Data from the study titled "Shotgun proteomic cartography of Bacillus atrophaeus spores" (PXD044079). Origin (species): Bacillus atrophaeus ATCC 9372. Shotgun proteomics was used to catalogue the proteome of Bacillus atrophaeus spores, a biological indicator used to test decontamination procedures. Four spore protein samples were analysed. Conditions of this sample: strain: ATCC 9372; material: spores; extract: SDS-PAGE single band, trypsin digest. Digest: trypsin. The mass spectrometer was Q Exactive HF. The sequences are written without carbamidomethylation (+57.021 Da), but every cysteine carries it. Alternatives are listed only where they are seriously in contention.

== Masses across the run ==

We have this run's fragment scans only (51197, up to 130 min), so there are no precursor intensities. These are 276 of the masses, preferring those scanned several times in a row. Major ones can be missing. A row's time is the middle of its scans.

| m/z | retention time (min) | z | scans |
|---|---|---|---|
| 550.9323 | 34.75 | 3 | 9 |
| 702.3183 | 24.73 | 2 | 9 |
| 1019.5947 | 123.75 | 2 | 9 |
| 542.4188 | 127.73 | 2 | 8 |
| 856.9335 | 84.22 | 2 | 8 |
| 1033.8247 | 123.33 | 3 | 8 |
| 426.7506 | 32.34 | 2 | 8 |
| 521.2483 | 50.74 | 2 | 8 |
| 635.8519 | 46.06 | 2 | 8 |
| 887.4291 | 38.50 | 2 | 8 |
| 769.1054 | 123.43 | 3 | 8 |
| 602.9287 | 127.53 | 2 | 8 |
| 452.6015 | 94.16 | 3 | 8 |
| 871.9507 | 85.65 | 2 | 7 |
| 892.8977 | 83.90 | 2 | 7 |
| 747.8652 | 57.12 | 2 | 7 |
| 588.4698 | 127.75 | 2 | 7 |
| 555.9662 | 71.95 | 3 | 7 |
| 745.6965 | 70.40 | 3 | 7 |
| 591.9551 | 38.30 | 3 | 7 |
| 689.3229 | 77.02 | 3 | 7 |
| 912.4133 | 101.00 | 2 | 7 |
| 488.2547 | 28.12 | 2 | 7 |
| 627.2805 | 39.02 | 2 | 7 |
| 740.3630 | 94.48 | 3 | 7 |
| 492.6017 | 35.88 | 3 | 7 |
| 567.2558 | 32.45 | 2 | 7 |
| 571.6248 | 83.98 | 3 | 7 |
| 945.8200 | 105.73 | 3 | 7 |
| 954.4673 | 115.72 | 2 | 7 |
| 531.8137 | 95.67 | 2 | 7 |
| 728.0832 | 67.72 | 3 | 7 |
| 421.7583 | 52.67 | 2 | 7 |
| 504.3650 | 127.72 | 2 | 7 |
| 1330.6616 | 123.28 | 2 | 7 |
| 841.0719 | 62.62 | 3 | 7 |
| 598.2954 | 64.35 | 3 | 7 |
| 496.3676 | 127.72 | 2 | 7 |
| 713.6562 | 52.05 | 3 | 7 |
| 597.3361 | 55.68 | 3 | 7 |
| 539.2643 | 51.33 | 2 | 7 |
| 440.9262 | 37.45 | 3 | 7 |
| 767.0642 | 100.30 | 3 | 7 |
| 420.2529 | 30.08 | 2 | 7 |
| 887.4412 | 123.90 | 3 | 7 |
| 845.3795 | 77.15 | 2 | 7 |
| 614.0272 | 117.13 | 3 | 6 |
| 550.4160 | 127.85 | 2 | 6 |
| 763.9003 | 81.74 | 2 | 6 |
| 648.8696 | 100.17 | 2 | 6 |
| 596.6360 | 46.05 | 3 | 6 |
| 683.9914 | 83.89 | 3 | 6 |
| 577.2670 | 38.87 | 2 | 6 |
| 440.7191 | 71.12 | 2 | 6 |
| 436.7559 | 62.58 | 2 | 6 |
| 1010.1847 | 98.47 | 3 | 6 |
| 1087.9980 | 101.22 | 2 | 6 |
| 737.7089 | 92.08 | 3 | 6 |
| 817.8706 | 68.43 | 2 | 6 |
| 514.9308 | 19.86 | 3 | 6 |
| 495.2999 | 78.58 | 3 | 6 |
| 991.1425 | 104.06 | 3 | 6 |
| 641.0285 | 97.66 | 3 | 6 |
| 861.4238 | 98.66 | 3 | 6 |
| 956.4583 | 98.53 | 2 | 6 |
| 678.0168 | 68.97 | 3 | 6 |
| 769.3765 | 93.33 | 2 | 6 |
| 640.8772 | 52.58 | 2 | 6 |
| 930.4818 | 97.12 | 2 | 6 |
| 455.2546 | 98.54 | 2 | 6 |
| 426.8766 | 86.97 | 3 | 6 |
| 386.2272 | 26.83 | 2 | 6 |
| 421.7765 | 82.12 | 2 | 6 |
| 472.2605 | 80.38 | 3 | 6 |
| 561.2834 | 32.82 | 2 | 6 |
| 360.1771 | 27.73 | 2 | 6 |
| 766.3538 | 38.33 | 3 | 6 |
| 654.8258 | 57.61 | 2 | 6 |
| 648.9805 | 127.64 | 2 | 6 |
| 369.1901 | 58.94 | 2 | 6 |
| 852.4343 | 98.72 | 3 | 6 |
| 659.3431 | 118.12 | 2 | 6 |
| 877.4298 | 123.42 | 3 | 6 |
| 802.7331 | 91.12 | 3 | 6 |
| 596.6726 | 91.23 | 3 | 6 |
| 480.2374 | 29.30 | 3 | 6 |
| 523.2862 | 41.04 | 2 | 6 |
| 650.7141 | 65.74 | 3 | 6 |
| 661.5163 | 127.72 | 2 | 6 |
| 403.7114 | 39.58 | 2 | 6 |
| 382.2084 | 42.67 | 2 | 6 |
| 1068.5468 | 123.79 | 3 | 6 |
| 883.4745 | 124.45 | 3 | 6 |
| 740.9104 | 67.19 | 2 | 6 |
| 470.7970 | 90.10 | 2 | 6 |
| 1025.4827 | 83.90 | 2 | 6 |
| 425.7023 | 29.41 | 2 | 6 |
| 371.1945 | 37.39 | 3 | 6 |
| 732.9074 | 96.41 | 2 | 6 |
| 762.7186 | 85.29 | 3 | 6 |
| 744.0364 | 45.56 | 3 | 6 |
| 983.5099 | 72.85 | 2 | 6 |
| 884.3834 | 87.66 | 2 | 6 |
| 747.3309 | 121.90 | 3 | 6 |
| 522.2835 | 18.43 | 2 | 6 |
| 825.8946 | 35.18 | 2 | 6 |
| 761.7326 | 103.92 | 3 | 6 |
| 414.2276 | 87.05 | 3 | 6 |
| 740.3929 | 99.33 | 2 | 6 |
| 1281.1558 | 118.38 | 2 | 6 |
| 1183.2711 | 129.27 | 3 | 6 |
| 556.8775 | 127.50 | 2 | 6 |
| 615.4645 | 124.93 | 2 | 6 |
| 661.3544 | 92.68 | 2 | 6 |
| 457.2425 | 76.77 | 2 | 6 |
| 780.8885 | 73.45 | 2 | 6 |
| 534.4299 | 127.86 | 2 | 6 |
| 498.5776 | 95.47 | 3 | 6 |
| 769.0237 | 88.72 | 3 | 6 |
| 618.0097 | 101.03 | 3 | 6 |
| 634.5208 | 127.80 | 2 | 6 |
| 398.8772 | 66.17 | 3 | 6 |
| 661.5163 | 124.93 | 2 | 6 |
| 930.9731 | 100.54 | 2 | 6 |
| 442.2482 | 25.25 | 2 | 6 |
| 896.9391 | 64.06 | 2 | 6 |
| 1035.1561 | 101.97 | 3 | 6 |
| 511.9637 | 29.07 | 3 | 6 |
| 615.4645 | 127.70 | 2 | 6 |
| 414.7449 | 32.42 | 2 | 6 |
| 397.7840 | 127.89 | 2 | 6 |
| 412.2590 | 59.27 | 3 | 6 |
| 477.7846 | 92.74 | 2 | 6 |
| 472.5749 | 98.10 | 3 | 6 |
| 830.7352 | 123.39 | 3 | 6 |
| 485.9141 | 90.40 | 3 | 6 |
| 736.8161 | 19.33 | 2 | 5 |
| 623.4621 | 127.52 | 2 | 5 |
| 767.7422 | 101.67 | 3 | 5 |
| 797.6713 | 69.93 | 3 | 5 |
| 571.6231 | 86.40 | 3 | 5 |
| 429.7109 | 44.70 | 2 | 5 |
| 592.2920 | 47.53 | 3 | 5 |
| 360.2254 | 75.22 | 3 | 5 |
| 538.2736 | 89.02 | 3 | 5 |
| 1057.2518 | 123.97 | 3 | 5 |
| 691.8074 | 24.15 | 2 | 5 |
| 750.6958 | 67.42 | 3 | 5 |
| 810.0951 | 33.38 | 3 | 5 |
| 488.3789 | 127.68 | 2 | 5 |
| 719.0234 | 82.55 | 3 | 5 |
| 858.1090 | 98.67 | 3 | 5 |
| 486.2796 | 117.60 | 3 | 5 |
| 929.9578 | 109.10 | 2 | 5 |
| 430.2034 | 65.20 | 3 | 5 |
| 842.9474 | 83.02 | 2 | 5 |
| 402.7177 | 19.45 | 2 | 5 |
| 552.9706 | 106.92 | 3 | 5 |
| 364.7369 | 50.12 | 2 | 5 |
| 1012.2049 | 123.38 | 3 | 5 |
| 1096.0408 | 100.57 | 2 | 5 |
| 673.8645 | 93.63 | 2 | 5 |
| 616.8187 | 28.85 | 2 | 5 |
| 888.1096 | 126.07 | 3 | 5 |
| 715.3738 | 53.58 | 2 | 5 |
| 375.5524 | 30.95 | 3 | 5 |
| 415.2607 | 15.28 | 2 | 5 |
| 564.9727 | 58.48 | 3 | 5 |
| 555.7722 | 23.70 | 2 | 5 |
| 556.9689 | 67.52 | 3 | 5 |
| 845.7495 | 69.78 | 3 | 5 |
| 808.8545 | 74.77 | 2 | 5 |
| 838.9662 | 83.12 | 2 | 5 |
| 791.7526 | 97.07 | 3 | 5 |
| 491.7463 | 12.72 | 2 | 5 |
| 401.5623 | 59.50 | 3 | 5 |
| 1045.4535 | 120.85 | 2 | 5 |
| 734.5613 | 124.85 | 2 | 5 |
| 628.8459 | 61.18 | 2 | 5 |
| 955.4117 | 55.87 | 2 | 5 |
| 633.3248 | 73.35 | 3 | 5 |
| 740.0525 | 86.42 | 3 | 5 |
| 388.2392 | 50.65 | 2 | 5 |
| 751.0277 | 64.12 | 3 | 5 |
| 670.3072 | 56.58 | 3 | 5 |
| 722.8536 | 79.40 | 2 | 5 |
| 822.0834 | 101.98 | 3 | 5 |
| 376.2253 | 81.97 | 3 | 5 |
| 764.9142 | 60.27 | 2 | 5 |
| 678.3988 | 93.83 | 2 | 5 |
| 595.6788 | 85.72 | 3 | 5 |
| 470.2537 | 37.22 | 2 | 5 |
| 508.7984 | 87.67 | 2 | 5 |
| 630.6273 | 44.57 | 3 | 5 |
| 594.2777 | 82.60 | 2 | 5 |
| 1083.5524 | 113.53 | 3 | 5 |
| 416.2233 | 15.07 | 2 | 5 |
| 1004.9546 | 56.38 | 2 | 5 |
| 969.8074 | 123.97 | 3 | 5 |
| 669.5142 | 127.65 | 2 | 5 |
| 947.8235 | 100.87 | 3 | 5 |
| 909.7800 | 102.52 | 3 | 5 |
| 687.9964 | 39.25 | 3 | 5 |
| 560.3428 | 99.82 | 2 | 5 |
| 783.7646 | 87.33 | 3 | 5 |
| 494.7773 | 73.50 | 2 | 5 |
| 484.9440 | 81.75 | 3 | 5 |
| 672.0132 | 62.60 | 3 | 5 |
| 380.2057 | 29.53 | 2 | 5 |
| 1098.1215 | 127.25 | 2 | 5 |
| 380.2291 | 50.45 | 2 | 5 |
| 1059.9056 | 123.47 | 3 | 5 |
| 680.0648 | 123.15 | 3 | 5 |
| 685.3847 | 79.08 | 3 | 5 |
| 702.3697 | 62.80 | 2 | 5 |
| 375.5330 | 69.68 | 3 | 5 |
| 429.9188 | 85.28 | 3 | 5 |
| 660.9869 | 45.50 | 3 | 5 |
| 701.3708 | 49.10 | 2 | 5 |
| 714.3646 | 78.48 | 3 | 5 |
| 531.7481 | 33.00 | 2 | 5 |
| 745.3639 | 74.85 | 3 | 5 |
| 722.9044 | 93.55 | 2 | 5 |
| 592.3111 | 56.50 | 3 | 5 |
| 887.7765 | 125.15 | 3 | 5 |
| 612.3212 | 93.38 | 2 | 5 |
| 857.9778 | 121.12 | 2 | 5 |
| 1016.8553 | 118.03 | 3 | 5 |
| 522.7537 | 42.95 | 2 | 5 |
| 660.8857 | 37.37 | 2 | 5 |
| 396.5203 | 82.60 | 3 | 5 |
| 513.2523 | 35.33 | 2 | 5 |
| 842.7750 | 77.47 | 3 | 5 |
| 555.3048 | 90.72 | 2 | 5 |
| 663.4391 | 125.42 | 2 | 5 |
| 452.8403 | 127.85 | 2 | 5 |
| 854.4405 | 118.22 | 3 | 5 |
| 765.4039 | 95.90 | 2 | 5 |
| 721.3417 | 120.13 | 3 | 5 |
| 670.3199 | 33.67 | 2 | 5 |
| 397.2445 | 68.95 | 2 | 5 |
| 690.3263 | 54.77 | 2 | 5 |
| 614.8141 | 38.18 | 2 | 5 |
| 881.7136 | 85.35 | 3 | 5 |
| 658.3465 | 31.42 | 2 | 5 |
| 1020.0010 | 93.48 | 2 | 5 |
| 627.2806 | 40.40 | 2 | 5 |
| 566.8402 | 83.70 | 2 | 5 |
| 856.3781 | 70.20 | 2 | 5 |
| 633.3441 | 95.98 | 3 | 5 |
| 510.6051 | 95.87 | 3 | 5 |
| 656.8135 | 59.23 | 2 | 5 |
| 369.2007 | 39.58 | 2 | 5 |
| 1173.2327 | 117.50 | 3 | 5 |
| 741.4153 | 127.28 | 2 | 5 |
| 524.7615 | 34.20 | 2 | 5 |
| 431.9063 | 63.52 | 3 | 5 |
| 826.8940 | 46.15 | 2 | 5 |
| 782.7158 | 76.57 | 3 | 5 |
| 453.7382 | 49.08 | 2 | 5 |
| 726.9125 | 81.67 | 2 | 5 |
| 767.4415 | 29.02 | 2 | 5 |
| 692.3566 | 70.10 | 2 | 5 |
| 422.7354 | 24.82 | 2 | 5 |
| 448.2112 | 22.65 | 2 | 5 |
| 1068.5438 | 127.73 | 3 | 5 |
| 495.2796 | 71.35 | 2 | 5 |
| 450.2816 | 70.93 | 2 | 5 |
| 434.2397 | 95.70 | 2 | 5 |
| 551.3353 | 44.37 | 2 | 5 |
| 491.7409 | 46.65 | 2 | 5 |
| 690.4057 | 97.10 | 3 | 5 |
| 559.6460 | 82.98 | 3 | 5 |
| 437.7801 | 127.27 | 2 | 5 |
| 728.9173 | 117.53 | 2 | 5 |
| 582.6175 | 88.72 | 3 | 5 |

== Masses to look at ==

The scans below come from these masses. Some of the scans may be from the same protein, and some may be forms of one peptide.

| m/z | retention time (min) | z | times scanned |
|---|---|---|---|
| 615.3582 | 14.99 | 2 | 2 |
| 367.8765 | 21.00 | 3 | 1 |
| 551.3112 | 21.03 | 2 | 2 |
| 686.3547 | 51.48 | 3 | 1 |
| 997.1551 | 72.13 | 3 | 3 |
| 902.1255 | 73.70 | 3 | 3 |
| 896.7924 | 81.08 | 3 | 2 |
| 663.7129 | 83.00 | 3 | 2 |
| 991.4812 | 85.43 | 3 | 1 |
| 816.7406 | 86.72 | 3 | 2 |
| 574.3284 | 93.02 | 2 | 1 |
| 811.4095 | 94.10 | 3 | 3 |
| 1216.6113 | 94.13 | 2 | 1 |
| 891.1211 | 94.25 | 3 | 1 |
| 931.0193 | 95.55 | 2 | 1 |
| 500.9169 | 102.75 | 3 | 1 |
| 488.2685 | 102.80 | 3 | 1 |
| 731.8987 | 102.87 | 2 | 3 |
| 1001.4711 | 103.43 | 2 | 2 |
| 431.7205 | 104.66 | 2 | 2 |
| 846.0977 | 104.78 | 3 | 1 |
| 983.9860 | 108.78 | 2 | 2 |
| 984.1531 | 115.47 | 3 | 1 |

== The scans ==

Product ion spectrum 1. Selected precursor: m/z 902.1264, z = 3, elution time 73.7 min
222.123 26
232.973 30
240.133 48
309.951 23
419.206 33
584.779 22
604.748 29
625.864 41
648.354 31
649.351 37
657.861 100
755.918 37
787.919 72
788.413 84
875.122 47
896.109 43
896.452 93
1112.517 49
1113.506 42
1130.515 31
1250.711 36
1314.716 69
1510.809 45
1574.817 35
Candidate: QKQSEEADTLPYPLQNTLTKPM(+15.99)R
Confidence in the match: about even
Fragment ions: {"b2-NH3": 240.13, "y3": 419.21, "y11-CH4SO 2+": 625.86, "y5": 648.35, "y11-NH3 2+": 649.35, "y11 2+": 657.86, "y13-CH4SO 2+": 755.92, "y13 2+": 787.92, "prec-H2O 3+": 896.11, "prec-NH3 3+": 896.45, "b10-H2O": 1112.52, "b10-NH3": 1113.51, "y11-CH4SO": 1250.71, "y11": 1314.72, "y13": 1574.82}

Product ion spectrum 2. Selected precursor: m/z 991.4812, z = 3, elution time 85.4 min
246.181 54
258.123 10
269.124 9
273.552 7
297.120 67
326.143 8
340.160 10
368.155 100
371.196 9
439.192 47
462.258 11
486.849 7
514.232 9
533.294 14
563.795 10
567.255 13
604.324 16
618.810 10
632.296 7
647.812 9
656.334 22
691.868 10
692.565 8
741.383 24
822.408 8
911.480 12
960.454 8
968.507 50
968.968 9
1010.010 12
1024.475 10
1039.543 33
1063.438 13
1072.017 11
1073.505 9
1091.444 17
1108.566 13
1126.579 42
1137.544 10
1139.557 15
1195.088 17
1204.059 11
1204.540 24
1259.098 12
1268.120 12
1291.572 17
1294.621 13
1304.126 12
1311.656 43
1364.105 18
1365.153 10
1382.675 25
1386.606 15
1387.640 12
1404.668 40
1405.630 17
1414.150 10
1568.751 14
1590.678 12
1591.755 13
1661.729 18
Candidate: (-17.03)-QNAAAQQDSGHISLWAGQSAGGLHAATDVK
Confidence in the match: almost certain
Fragment ions: {"y2": 246.18, "int(WA)": 258.12, "a3": 269.12, "b3": 297.12, "a4": 340.16, "b4": 368.16, "y7 2+": 371.20, "b5": 439.19, "y4": 462.26, "y5": 533.29, "y12 2+": 563.80, "b6": 567.26, "y6": 604.32, "y13-H2O 2+": 618.81, "y14-NH3 2+": 647.81, "y14 2+": 656.33, "y15 2+": 691.87, "y7": 741.38, "y9": 911.48, "y10": 968.51, "y20 2+": 1010.01, "y11": 1039.54, "b11": 1091.44, "y12-H2O": 1108.57, "y12": 1126.58, "y23 2+": 1139.56, "y24-NH3 2+": 1195.09, "b12": 1204.54, "y25-NH3 2+": 1259.10, "b13": 1291.57, "y14-NH3": 1294.62, "y14": 1311.66, "b28 2+": 1364.11, "y28-H2O 2+": 1365.15, "y15": 1382.68, "b14-H2O": 1386.61, "b14-NH3": 1387.64, "b14": 1404.67, "y16": 1568.75, "b16": 1661.73}

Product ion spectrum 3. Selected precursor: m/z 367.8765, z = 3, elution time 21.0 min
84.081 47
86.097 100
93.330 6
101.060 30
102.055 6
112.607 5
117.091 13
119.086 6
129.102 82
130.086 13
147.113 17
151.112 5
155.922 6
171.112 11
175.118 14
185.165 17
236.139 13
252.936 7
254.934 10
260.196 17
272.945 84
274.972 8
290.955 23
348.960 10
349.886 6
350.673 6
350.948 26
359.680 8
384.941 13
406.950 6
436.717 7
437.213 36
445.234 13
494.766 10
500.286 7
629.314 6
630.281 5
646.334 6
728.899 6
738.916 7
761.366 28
Candidate: LVKDQEEIK
Confidence in the match: almost certain
Fragment ions: {"Imm-K-NH3": 84.08, "Imm-L/I": 86.10, "Imm-E": 102.06, "y1-H2O": 129.10, "y1-NH3": 130.09, "y1": 147.11, "a2": 185.17, "y2": 260.20, "y7-NH3 2+": 436.72, "y7 2+": 445.23, "y8 2+": 494.77, "y5-NH3": 629.31, "y5": 646.33, "y6": 761.37}

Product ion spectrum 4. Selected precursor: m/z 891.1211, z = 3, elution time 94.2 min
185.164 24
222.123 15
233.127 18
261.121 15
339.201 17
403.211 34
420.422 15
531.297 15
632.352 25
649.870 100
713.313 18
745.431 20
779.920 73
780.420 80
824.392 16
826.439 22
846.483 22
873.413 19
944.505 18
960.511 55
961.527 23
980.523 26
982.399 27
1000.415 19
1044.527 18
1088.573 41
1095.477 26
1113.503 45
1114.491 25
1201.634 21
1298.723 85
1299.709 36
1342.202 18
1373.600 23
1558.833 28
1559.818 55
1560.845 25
Candidate: (-17.03)-QKQSEEADTLPYPLQNTLTKPMR
Confidence in the match: almost certain
Fragment ions: {"b2-H2O": 222.12, "int(PY-CO)": 233.13, "int(PY)": 261.12, "int(PLQ)": 339.20, "y3": 403.21, "y4": 531.30, "y5": 632.35, "y11 2+": 649.87, "b6": 713.31, "y6": 745.43, "y13 2+": 779.92, "y13 2+ isotope": 780.42, "y7": 846.48, "y16 2+": 944.51, "y8": 960.51, "b9-H2O": 982.40, "b9": 1000.42, "y18 2+": 1044.53, "y9": 1088.57, "b10-H2O": 1095.48, "b10": 1113.50, "y11": 1298.72, "b12": 1373.60, "y13": 1558.83}

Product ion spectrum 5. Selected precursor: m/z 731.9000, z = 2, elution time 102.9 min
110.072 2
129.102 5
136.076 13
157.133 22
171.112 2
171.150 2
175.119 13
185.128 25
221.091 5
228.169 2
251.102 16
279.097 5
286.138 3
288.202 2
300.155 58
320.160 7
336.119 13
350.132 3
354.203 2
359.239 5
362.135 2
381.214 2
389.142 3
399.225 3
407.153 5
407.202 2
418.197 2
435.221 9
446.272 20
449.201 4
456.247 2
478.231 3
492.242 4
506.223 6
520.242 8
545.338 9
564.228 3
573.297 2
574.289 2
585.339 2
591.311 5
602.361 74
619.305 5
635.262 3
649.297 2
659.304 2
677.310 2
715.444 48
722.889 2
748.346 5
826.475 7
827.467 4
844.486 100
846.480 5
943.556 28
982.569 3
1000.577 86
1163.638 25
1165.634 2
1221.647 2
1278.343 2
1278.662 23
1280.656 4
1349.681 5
Candidate: LADYGVEIGVSALR
Confidence in the match: almost certain
Fragment ions: {"Imm-Y": 136.08, "a2": 157.13, "int(IG)": 171.11, "y1": 175.12, "b2": 185.13, "int(YG)": 221.09, "int(DY-CO)": 251.10, "int(DY)": 279.10, "int(GVE)": 286.14, "y2": 288.20, "b3": 300.16, "int(YGV)": 320.16, "int(DYG)": 336.12, "int(ADY)": 350.13, "y3": 359.24, "int(GVEI)": 399.23, "int(ADYG)": 407.15, "y4": 446.27, "int(YGVE)": 449.20, "a5": 492.24, "b5": 520.24, "y5": 545.34, "y6-NH3": 585.34, "a6": 591.31, "y6": 602.36, "b6": 619.31, "y7": 715.44, "prec-H2O 2+": 722.89, "b7": 748.35, "y8-H2O": 826.48, "y8-NH3": 827.47, "y8": 844.49, "y9": 943.56, "y10-H2O": 982.57, "y10": 1000.58, "y11": 1163.64, "y12": 1278.66}

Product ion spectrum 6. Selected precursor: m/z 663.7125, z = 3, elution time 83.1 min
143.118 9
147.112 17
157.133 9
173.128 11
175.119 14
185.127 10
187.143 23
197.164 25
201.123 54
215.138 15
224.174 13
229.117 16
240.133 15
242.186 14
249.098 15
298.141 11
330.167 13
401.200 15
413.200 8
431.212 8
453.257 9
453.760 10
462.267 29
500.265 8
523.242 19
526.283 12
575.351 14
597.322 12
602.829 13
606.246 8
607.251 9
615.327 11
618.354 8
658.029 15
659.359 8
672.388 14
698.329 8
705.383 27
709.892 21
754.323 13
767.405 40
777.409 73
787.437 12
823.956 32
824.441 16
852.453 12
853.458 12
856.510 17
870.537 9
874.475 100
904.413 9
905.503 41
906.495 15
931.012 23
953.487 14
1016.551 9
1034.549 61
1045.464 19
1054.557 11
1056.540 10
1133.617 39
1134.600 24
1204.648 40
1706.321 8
Candidate: KITIDTLAVEKDSISLSR
Confidence in the match: almost certain
Fragment ions: {"int(LA-CO)": 157.13, "int(SI-CO)": 173.13, "y1": 175.12, "int(LA)": 185.13, "int(IT-CO)": 187.14, "int(SI)": 201.12, "int(IT)": 215.14, "b2-H2O": 224.17, "int(ID)": 229.12, "b2": 242.19, "int(TID)": 330.17, "int(DTLA)": 401.20, "int(TIDT)": 431.21, "y8 2+": 453.26, "y8 2+ isotope": 453.76, "y4": 462.27, "y5": 575.35, "y11 2+": 602.83, "prec-NH3 3+": 658.03, "b6": 672.39, "y13 2+": 709.89, "y14 2+": 767.41, "y7": 777.41, "y15 2+": 823.96, "b8": 856.51, "y16 2+": 874.48, "y8": 905.50, "y17 2+": 931.01, "y9": 1034.55, "y10": 1133.62, "y11": 1204.65}

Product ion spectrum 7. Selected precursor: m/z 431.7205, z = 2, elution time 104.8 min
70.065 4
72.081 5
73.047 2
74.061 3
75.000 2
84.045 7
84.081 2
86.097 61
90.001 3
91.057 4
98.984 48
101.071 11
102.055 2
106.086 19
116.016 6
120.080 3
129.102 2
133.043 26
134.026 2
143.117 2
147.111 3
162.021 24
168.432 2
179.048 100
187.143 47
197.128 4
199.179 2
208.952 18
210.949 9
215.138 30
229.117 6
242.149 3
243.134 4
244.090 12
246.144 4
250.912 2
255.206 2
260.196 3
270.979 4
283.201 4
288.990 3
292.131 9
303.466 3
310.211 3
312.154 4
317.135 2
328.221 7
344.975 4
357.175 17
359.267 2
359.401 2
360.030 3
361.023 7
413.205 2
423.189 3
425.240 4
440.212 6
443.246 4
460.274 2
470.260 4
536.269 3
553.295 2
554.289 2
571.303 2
Candidate: TLLDQLC
Confidence in the match: almost certain
Fragment ions: {"a1": 74.06, "Imm-Q-NH3": 84.05, "Imm-L/I": 86.10, "Imm-Q": 101.07, "Imm-C(cam)": 133.04, "y1": 179.05, "a2": 187.14, "b2-H2O": 197.13, "b2": 215.14, "int(LD)": 229.12, "int(QL)": 242.15, "int(DQ)": 244.09, "y2": 292.13, "b3-H2O": 310.21, "b3": 328.22, "int(LDQ)": 357.18, "b4-H2O": 425.24, "b4": 443.25, "int(LLDQ)": 470.26, "b5-H2O": 553.30, "b5": 571.30}

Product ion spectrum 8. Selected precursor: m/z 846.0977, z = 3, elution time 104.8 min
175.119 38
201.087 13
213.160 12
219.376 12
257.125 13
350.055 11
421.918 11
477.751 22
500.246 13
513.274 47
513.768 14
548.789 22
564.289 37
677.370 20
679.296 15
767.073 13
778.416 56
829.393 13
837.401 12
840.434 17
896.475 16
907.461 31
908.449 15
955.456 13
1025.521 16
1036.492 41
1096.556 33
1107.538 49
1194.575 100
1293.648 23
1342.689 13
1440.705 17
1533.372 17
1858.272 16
Candidate: AEQLKQAAGGAAFVSAEETLNQFR
Confidence in the match: almost certain
Fragment ions: {"y1": 175.12, "b2": 201.09, "int(AAGG)": 257.13, "b10 2+": 477.75, "b11 2+": 513.27, "b12 2+": 548.79, "y4": 564.29, "y5": 677.37, "y6": 778.42, "prec-NH3 3+": 840.43, "y7": 907.46, "b11": 1025.52, "y8": 1036.49, "b12": 1096.56, "y9": 1107.54, "y10": 1194.58, "y11": 1293.65, "b14": 1342.69, "y12": 1440.71}

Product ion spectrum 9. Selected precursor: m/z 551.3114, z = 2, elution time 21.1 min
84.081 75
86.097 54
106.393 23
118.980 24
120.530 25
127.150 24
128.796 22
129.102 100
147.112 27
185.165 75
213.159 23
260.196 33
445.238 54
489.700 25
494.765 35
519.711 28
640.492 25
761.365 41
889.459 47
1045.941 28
The same neutral mass as scan 3, in a different charge state and at about the same time. Shared peaks include that scan's y1, y2, y6 and y8 2+.
Candidate: LVKDQEEIK
Confidence in the match: almost certain
Fragment ions: {"Imm-K-NH3": 84.08, "Imm-L/I": 86.10, "y1-H2O": 129.10, "y1": 147.11, "a2": 185.17, "b2": 213.16, "y2": 260.20, "y8 2+": 494.77, "y6": 761.37, "y7": 889.46}

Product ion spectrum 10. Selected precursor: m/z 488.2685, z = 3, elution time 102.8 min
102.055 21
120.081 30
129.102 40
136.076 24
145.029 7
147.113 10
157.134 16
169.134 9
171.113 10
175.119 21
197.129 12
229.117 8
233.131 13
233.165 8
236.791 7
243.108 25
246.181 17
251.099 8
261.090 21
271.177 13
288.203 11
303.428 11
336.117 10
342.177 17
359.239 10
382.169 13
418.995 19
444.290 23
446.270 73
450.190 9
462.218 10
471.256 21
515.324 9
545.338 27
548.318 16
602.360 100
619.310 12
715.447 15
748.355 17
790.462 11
The same neutral mass as scan 5, at another charge and at about the same time. Shared peaks include scan 5's b7, y1, y2, y3, y4, y5, y6 and y7.
Candidate: LADYGVEIGVSALR
Confidence in the match: almost certain
Fragment ions: {"Imm-E": 102.06, "Imm-Y": 136.08, "a2": 157.13, "int(IG)": 171.11, "y1": 175.12, "int(VE)": 229.12, "y2-NH3": 271.18, "y2": 288.20, "int(DYG)": 336.12, "y3": 359.24, "y4": 446.27, "y5": 545.34, "y6": 602.36, "b6": 619.31, "y7": 715.45, "b7": 748.36}

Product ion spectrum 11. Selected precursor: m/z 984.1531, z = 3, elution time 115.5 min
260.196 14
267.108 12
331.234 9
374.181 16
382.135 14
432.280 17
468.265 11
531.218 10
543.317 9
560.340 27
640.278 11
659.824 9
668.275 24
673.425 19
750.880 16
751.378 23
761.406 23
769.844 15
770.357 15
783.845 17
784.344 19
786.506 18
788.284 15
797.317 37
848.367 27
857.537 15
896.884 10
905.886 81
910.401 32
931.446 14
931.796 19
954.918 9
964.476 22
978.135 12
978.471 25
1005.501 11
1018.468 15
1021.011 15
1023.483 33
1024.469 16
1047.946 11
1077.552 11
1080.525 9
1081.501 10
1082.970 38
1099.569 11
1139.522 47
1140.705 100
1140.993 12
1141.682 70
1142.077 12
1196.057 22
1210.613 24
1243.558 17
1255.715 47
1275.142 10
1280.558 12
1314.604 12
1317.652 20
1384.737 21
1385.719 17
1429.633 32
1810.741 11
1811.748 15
Candidate: SAGWEHEIIGYADHEDPWALIQTALK
Confidence in the match: almost certain
Fragment ions: {"y2": 260.20, "int(EH)": 267.11, "y3": 331.23, "int(DHE)": 382.14, "y4": 432.28, "b5": 531.22, "y5-NH3": 543.32, "y5": 560.34, "a6": 640.28, "b6": 668.28, "y6": 673.43, "y13 2+": 761.41, "b14 2+": 783.85, "b14 2+ isotope": 784.34, "y7": 786.51, "b7": 797.32, "b15 2+": 848.37, "y8": 857.54, "b16-H2O 2+": 896.88, "b16 2+": 905.89, "b8": 910.40, "y17 2+": 964.48, "prec-H2O 3+": 978.14, "prec-NH3 3+": 978.47, "y18 2+": 1021.01, "b9": 1023.48, "y19 2+": 1077.55, "b10": 1080.53, "b19 2+": 1082.97, "b20 2+": 1139.52, "y20 2+": 1142.08, "b21 2+": 1196.06, "y21 2+": 1210.61, "b11": 1243.56, "y11": 1255.72, "y22 2+": 1275.14, "b12": 1314.60, "y12": 1384.74, "b13": 1429.63, "b16": 1810.74, "b16 isotope": 1811.75}

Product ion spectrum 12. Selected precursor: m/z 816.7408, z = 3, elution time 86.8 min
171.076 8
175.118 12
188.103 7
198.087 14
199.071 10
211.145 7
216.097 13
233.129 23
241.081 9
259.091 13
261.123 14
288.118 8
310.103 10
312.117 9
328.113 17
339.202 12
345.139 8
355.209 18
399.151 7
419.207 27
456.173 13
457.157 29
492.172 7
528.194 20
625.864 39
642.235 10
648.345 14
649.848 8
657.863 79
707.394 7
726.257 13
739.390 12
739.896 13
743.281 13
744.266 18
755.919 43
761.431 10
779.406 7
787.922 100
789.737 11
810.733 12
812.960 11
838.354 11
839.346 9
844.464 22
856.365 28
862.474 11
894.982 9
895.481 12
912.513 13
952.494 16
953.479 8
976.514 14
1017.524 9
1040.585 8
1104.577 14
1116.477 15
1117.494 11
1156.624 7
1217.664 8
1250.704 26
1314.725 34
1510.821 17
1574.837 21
Candidate: QSEEADTLPYPLQNTLTKPM(+15.99)R
Confidence in the match: almost certain
Fragment ions: {"y1": 175.12, "a2": 188.10, "b2-H2O": 198.09, "b2-NH3": 199.07, "int(LP)": 211.15, "b2": 216.10, "int(PY-CO)": 233.13, "int(EE-H2O)": 241.08, "int(EE)": 259.09, "int(PY)": 261.12, "int(ADT)": 288.12, "b3-NH3": 328.11, "int(PLQ)": 339.20, "b3": 345.14, "y3-CH4SO": 355.21, "y3": 419.21, "b4-H2O": 456.17, "b4-NH3": 457.16, "b5-NH3": 528.19, "y11-CH4SO 2+": 625.86, "b6-H2O": 642.24, "y5": 648.35, "y11 2+": 657.86, "y12-CH4SO 2+": 707.39, "y12 2+": 739.39, "y12 2+ isotope": 739.90, "b7-H2O": 743.28, "b7-NH3": 744.27, "y13-CH4SO 2+": 755.92, "y6": 761.43, "y13-NH3 2+": 779.41, "y13 2+": 787.92, "prec-H2O 3+": 810.73, "y14 2+": 844.46, "b8-H2O": 856.37, "y7": 862.47, "y15 2+": 894.98, "y15 2+ isotope": 895.48, "y16 2+": 952.49, "y8": 976.51, "y9-CH4SO": 1040.59, "y9": 1104.58, "b10-H2O": 1116.48, "y10": 1217.66, "y11": 1314.73, "y13": 1574.84}

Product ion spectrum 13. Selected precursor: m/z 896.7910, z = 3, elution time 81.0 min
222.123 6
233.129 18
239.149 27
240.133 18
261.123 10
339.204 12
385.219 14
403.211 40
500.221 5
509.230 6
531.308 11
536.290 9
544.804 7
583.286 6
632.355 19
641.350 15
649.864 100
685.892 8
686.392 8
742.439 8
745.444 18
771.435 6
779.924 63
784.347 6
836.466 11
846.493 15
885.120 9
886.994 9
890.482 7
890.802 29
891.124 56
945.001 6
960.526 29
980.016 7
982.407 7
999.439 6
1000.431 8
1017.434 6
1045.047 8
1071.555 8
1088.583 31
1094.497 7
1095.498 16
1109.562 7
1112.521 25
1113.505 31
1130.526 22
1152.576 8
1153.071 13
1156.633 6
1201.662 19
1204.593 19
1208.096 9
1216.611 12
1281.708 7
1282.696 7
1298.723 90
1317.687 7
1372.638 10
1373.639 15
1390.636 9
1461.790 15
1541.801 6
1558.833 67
Compared with scan 4, the neutral mass is about 17.01 Da heavier. The peaks in common include that scan's y6, y7, y8, y9, y11, y11 2+, y13 and y13 2+. Shifted by that mass: that scan's b9 to 1017.43, b10 to 1130.53, b12 to 1390.64.
Candidate: QKQSEEADTLPYPLQNTLTKPMR
Confidence in the match: almost certain
Fragment ions: {"int(PY-CO)": 233.13, "b2-H2O": 239.15, "b2-NH3": 240.13, "int(PY)": 261.12, "int(PLQ)": 339.20, "b3": 385.22, "y3": 403.21, "b9-H2O 2+": 500.22, "b9 2+": 509.23, "y4": 531.31, "y9-NH3 2+": 536.29, "y9 2+": 544.80, "b5-H2O": 583.29, "y5": 632.36, "y11-NH3 2+": 641.35, "y11 2+": 649.86, "y6": 745.44, "y13 2+": 779.92, "b7-NH3": 784.35, "y14 2+": 836.47, "y7": 846.49, "y15 2+": 886.99, "prec-H2O 3+": 890.80, "prec-NH3 3+": 891.12, "y8": 960.53, "y17 2+": 980.02, "b9-H2O": 999.44, "b9-NH3": 1000.43, "b9": 1017.43, "y9-NH3": 1071.56, "y9": 1088.58, "b10-H2O": 1112.52, "b10-NH3": 1113.51, "b10": 1130.53, "y20 2+": 1152.58, "y20 2+ isotope": 1153.07, "y10": 1201.66, "y21-NH3 2+": 1208.10, "y21 2+": 1216.61, "y11-NH3": 1281.71, "y11": 1298.72, "b12-H2O": 1372.64, "b12-NH3": 1373.64, "b12": 1390.64, "y12": 1461.79, "y13-NH3": 1541.80, "y13": 1558.83}

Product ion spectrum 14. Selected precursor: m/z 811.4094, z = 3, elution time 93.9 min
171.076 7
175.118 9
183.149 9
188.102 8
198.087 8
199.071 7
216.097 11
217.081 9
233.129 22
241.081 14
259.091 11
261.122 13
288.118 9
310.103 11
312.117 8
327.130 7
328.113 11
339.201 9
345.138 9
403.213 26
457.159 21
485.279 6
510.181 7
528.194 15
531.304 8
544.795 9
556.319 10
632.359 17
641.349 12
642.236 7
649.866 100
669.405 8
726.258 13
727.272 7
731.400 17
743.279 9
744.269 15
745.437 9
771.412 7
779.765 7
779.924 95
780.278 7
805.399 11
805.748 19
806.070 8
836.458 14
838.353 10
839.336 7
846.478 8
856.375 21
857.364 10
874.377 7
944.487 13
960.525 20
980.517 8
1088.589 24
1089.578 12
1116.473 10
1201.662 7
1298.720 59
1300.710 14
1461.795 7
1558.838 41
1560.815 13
Compared with scan 12, the neutral mass is about 15.99 Da lighter. The peaks in common include scan 12's b2, b3 and y1. Moved by the same mass: that scan's y3 to 403.21, y5 to 632.36, y6 to 745.44, y7 to 846.48, y8 to 960.53.
Candidate: QSEEADTLPYPLQNTLTKPMR
Confidence in the match: almost certain
Fragment ions: {"y1": 175.12, "a2": 188.10, "b2-H2O": 198.09, "b2-NH3": 199.07, "b2": 216.10, "int(SE)": 217.08, "int(PY-CO)": 233.13, "int(EE-H2O)": 241.08, "int(EE)": 259.09, "int(PY)": 261.12, "int(ADT)": 288.12, "b3-H2O": 327.13, "b3-NH3": 328.11, "int(PLQ)": 339.20, "b3": 345.14, "y3": 403.21, "b4-NH3": 457.16, "b5-NH3": 528.19, "y4": 531.30, "y9 2+": 544.80, "y5": 632.36, "y11-NH3 2+": 641.35, "b6-H2O": 642.24, "y11 2+": 649.87, "y12 2+": 731.40, "b7-H2O": 743.28, "b7-NH3": 744.27, "y6": 745.44, "y13-NH3 2+": 771.41, "y13 2+": 779.92, "prec-H2O 3+": 805.40, "prec-NH3 3+": 805.75, "y14 2+": 836.46, "y7": 846.48, "b8-H2O": 856.38, "b8-NH3": 857.36, "b8": 874.38, "y16 2+": 944.49, "y8": 960.53, "y9": 1088.59, "b10-H2O": 1116.47, "y10": 1201.66, "y11": 1298.72, "y12": 1461.80, "y13": 1558.84}

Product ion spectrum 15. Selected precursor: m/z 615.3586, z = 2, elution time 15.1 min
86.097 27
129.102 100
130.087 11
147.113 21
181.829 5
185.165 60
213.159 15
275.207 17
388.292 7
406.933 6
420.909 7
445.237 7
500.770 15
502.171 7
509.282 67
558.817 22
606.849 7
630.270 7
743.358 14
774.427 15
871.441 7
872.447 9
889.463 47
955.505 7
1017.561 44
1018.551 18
Against scan 9, this peptide measures about 128.09 Da heavier. The peaks in common include scan 9's b2 and y1. Moved by the same mass, divided by the ion's charge: that scan's y2 to 388.29 (y3 here), y6 to 889.46 (y7 here), y7 to 1017.56 (y8 here), y8 2+ to 558.82 (y9 2+ here).
Candidate: LVKDQEEIKK
Confidence in the match: almost certain
Fragment ions: {"Imm-L/I": 86.10, "y1-H2O": 129.10, "y1-NH3": 130.09, "y1": 147.11, "a2": 185.17, "b2": 213.16, "y2": 275.21, "y3": 388.29, "y7 2+": 445.24, "y8-NH3 2+": 500.77, "y8 2+": 509.28, "y9 2+": 558.82, "prec-NH3 2+": 606.85, "y7": 889.46, "b8": 955.51, "y8": 1017.56}

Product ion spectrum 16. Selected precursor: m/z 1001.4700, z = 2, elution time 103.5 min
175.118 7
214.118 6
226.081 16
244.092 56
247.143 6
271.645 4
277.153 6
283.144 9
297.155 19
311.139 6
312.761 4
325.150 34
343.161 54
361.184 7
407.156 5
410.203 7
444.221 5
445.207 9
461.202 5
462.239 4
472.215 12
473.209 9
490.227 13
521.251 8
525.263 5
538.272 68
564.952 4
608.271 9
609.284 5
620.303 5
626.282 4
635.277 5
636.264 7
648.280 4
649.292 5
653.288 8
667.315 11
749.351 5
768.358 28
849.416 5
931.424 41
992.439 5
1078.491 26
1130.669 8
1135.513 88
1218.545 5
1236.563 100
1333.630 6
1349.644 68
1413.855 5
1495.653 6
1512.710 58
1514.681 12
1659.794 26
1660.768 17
Candidate: ENVFYLTGFYTEPHER
Confidence in the match: almost certain
Fragment ions: {"y1": 175.12, "int(NV)": 214.12, "b2-H2O": 226.08, "b2": 244.09, "int(VF)": 247.14, "int(YL)": 277.15, "int(FY-CO)": 283.14, "int(FY)": 311.14, "b3-H2O": 325.15, "b3": 343.16, "int(NVF)": 361.18, "int(VFY)": 410.20, "b4-H2O": 472.22, "b4": 490.23, "y4-NH3": 521.25, "y4": 538.27, "b5-H2O": 635.28, "b5-NH3": 636.26, "b5": 653.29, "y5": 667.32, "b6-NH3": 749.35, "y6": 768.36, "b7-H2O": 849.42, "y7": 931.42, "y8": 1078.49, "y9": 1135.51, "y10-H2O": 1218.55, "y10": 1236.56, "y11": 1349.64, "y12": 1512.71}

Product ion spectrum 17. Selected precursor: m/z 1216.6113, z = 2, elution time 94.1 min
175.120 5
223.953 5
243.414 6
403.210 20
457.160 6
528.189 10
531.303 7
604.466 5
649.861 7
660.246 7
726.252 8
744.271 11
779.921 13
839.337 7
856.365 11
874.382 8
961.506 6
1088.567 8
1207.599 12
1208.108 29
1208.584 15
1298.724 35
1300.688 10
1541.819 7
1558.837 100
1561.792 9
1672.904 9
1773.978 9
The same neutral mass as scan 14, in a different charge state and at about the same time. Shared peaks include that scan's y1, y3, y4, y9, y11, y11 2+, y13 and y13 2+.
Candidate: QSEEADTLPYPLQNTLTKPMR
Confidence in the match: highly likely
Fragment ions: {"y1": 175.12, "y3": 403.21, "b4-NH3": 457.16, "b5-NH3": 528.19, "y4": 531.30, "y11 2+": 649.86, "b6": 660.25, "b7-NH3": 744.27, "y13 2+": 779.92, "b8-H2O": 856.37, "b8": 874.38, "y9": 1088.57, "prec-H2O 2+": 1207.60, "prec-NH3 2+": 1208.11, "y11": 1298.72, "y13-NH3": 1541.82, "y13": 1558.84}

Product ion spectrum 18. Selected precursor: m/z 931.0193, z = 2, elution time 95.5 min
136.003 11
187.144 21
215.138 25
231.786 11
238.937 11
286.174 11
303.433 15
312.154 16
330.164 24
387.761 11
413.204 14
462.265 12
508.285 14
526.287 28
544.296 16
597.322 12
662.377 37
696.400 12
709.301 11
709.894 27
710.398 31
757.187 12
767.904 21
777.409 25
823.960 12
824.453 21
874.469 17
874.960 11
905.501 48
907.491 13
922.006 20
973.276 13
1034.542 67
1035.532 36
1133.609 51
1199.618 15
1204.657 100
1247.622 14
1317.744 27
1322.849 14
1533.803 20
Relative to scan 6, the neutral mass is about 128.09 Da lighter. Shared peaks include that scan's y4, y7, y8, y9, y10, y11, y13 2+ and y16 2+. Moved by the same mass: scan 6's b6 to 544.30 (b5 here).
Candidate: ITIDTLAVEKDSISLSR
Confidence in the match: almost certain
Fragment ions: {"a2": 187.14, "b2": 215.14, "int(TLA)": 286.17, "int(TID-H2O)": 312.15, "int(TID)": 330.16, "y4": 462.27, "b5-H2O": 526.29, "b5": 544.30, "y6": 662.38, "y13 2+": 709.89, "b7-H2O": 710.40, "y7": 777.41, "y16 2+": 874.47, "y8": 905.50, "prec-H2O 2+": 922.01, "y9": 1034.54, "y10": 1133.61, "y11": 1204.66, "y12": 1317.74, "y14": 1533.80}

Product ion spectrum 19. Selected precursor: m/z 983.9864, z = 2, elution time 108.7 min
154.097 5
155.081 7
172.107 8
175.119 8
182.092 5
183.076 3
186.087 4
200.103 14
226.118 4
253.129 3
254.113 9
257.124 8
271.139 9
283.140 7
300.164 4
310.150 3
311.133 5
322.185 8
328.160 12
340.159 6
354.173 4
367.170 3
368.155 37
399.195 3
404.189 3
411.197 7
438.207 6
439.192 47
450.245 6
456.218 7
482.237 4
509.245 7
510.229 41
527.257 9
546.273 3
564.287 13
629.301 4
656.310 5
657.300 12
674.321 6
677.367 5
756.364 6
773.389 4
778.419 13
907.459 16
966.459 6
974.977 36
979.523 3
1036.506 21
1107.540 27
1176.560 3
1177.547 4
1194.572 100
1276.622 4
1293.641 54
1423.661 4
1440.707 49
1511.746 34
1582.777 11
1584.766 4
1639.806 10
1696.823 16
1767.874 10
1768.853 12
Compared with scan 8, the neutral mass is about 569.31 Da lighter. Shared peaks include scan 8's y5, y6, y7, y8, y9, y10, y11 and y12. Shifted by that mass: scan 8's b11 to 456.22 (b6 here), b14 to 773.39 (b9 here).
Candidate: QAAGGAAFVSAEETLNQFR
Confidence in the match: almost certain
Fragment ions: {"a2": 172.11, "y1": 175.12, "b2-H2O": 182.09, "b2-NH3": 183.08, "int(AGG)": 186.09, "b2": 200.10, "b3-H2O": 253.13, "b3-NH3": 254.11, "int(AAGG)": 257.12, "b3": 271.14, "a4": 300.16, "b4-H2O": 310.15, "b4-NH3": 311.13, "y2": 322.19, "b4": 328.16, "b5-H2O": 367.17, "b5-NH3": 368.16, "b6-H2O": 438.21, "b6-NH3": 439.19, "y3": 450.25, "b6": 456.22, "b7-H2O": 509.25, "b7-NH3": 510.23, "b7": 527.26, "y4-H2O": 546.27, "y4": 564.29, "b8-H2O": 656.31, "b8-NH3": 657.30, "b8": 674.32, "y5": 677.37, "b9": 773.39, "y6": 778.42, "y7": 907.46, "prec-H2O 2+": 974.98, "y8": 1036.51, "y9": 1107.54, "y10-H2O": 1176.56, "y10-NH3": 1177.55, "y10": 1194.57, "y11-NH3": 1276.62, "y11": 1293.64, "y12": 1440.71, "y13": 1511.75, "y14": 1582.78, "y15": 1639.81, "y16": 1696.82, "y17": 1767.87}

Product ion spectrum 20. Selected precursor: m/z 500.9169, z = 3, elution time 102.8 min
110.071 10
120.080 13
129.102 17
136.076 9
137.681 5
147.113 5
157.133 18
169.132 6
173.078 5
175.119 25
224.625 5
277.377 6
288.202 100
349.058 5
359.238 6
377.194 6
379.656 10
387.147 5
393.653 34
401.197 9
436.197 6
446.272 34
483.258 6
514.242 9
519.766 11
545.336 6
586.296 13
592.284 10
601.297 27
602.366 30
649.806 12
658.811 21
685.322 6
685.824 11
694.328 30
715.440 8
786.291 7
Relative to scan 5, this peptide measures about 37.94 Da heavier. The peaks in common include that scan's y1, y2, y3, y4, y5, y6 and y7. Shifted by that mass: that scan's b7 to 786.29.
Candidate: LADYGVEIGVSALR, carrying a calcium ion in place of two protons (+37.947 Da) at an undetermined site
Confidence in the match: highly likely
Fragment ions: {"Imm-Y": 136.08, "a2": 157.13, "y1": 175.12, "y2": 288.20, "y3": 359.24, "y11 3+": 401.20, "y4": 446.27, "y10 2+": 519.77, "y5": 545.34, "y11-H2O 2+": 592.28, "y11 2+": 601.30, "y6": 602.37, "y12-H2O 2+": 649.81, "y12 2+": 658.81, "y13-H2O 2+": 685.32, "y13-NH3 2+": 685.82, "y13 2+": 694.33, "y7": 715.44, "b7": 786.29}

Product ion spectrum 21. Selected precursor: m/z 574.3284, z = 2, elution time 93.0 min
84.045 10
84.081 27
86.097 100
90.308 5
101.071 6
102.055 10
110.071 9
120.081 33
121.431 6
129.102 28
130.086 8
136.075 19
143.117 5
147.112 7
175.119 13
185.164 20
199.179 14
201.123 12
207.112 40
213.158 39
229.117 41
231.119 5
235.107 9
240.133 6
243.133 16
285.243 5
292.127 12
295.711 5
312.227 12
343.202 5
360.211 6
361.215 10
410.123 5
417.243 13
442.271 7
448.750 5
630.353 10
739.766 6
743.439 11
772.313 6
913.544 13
Candidate: SFGLLNVAAAGK
Confidence in the match: almost certain
Fragment ions: {"Imm-K-NH3": 84.08, "Imm-L/I": 86.10, "Imm-F": 120.08, "y1-H2O": 129.10, "y1-NH3": 130.09, "y1": 147.11, "a2": 207.11, "b2": 235.11, "b3": 292.13, "y5": 417.24, "y7": 630.35, "y8": 743.44, "y10": 913.54}

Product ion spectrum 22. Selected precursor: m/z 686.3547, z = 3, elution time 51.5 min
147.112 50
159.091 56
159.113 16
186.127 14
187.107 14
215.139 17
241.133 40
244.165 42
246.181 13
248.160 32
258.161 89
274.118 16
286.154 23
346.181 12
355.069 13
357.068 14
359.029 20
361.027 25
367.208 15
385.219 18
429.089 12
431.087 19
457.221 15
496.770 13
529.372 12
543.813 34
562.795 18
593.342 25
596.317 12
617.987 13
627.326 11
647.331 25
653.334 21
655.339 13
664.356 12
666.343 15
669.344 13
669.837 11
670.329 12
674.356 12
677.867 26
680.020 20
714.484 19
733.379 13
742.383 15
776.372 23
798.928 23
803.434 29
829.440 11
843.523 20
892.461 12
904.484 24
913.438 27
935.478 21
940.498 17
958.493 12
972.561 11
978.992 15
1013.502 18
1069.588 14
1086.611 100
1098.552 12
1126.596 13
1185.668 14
Candidate: VSSWLKQEGHTSAFIHTK selected as M+1
Confidence in the match: highly likely
Fragment ions: {"y1": 147.11, "Imm-W": 159.09, "a2": 159.11, "b2": 187.11, "y2": 248.16, "y3-H2O": 367.21, "y3": 385.22, "prec-H2O 3+": 680.02, "y13-H2O 2+": 733.38, "y13 2+": 742.38, "y14 2+": 798.93, "y7": 803.43, "b7": 829.44, "y8": 904.48, "y16 2+": 935.48, "b8-H2O": 940.50, "b8": 958.49, "y17 2+": 978.99, "y10": 1098.55}

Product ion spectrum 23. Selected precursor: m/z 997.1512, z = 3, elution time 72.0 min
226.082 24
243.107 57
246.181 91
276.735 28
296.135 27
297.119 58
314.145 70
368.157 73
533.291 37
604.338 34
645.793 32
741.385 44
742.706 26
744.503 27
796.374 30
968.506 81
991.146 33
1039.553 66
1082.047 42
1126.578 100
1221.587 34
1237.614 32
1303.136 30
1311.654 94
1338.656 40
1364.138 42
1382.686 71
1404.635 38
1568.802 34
Compared with scan 2, the neutral mass is about 17.01 Da heavier. Shared peaks include scan 2's y5, y6, y7, y10, y11, y12, y14 and y15.
Candidate: QNAAAQQDSGHISLWAGQSAGGLHAATDVK
Confidence in the match: highly likely
Fragment ions: {"b2-NH3": 226.08, "b2": 243.11, "y2": 246.18, "b3-H2O": 296.14, "b3-NH3": 297.12, "b3": 314.15, "b4-NH3": 368.16, "y5": 533.29, "y6": 604.34, "b13-H2O 2+": 645.79, "y7": 741.39, "y10": 968.51, "prec-H2O 3+": 991.15, "y11": 1039.55, "y22 2+": 1082.05, "y12": 1126.58, "y13-NH3": 1237.61, "y26 2+": 1303.14, "y14": 1311.65, "y27 2+": 1338.66, "b28-NH3 2+": 1364.14, "y15": 1382.69, "b14-NH3": 1404.64, "y16": 1568.80}

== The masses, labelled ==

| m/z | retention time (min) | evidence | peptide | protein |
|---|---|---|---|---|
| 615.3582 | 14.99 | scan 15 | LVKDQEEIKK | Xaa-Pro dipeptidase (A0ABM5LVU1) |
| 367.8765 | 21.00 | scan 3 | LVKDQEEIK | Xaa-Pro dipeptidase (A0ABM5LVU1) |
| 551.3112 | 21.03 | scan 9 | LVKDQEEIK | Xaa-Pro dipeptidase (A0ABM5LVU1) |
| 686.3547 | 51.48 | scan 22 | VSSWLKQEGHTSAFIHTK selected as M+1 | Xaa-Pro dipeptidase (A0ABM5LVU1) |
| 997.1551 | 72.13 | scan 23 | QNAAAQQDSGHISLWAGQSAGGLHAATDVK | Probable nitronate monooxygenase (A0ABN3ZDC5) |
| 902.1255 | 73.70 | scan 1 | QKQSEEADTLPYPLQNTLTKPM(+15.99)R (uncertain) | Probable nitronate monooxygenase (A0ABN3ZDC5), if the peptide is right |
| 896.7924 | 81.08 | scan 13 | QKQSEEADTLPYPLQNTLTKPMR | Probable nitronate monooxygenase (A0ABN3ZDC5) |
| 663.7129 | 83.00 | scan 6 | KITIDTLAVEKDSISLSR | Xaa-Pro dipeptidase (A0ABM5LVU1) |
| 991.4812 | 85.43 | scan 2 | (-17.03)-QNAAAQQDSGHISLWAGQSAGGLHAATDVK | Probable nitronate monooxygenase (A0ABN3ZDC5) |
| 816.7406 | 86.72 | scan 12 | QSEEADTLPYPLQNTLTKPM(+15.99)R | Probable nitronate monooxygenase (A0ABN3ZDC5) |
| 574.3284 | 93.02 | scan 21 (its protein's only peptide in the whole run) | SFGLLNVAAAGK | histidine kinase (A0ABM5LUG5) (rests on one peptide) |
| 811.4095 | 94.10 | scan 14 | QSEEADTLPYPLQNTLTKPMR | Probable nitronate monooxygenase (A0ABN3ZDC5) |
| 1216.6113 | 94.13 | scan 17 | QSEEADTLPYPLQNTLTKPMR | Probable nitronate monooxygenase (A0ABN3ZDC5) |
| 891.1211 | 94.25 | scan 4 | (-17.03)-QKQSEEADTLPYPLQNTLTKPMR | Probable nitronate monooxygenase (A0ABN3ZDC5) |
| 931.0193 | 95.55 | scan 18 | ITIDTLAVEKDSISLSR | Xaa-Pro dipeptidase (A0ABM5LVU1) |
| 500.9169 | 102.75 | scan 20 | LADYGVEIGVSALR + a calcium ion in place of two protons (+37.947 Da) (site open) | Xaa-Pro dipeptidase (A0ABM5LVU1) |
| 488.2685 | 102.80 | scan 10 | LADYGVEIGVSALR | Xaa-Pro dipeptidase (A0ABM5LVU1) |
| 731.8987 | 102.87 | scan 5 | LADYGVEIGVSALR | Xaa-Pro dipeptidase (A0ABM5LVU1) |
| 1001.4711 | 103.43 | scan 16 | ENVFYLTGFYTEPHER | Xaa-Pro dipeptidase (A0ABM5LVU1) |
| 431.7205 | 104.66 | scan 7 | TLLDQLC | Probable nitronate monooxygenase (A0ABN3ZDC5) |
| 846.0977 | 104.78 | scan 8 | AEQLKQAAGGAAFVSAEETLNQFR | Xaa-Pro dipeptidase (A0ABM5LVU1) |
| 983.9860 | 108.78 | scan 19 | QAAGGAAFVSAEETLNQFR | Xaa-Pro dipeptidase (A0ABM5LVU1) |
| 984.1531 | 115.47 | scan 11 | SAGWEHEIIGYADHEDPWALIQTALK | Xaa-Pro dipeptidase (A0ABM5LVU1) |

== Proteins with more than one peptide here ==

- Scans 2, 4, 7, 12, 13, 14, 17 and 23: 4 peptides of Probable nitronate monooxygenase (BATR1942_13470, A0ABN3ZDC5). These scans cover residues 282-341 of its 341 residues. Scan 1 may belong here too.
- Scans 3, 5, 6, 8, 9, 10, 11, 15, 16, 18, 19, 20 and 22: 10 peptides of Xaa-Pro dipeptidase (BATR1942_04690, A0ABM5LVU1). These scans cover residues 7-40, 66-91, 94-145 and 152-165 of its 364 residues.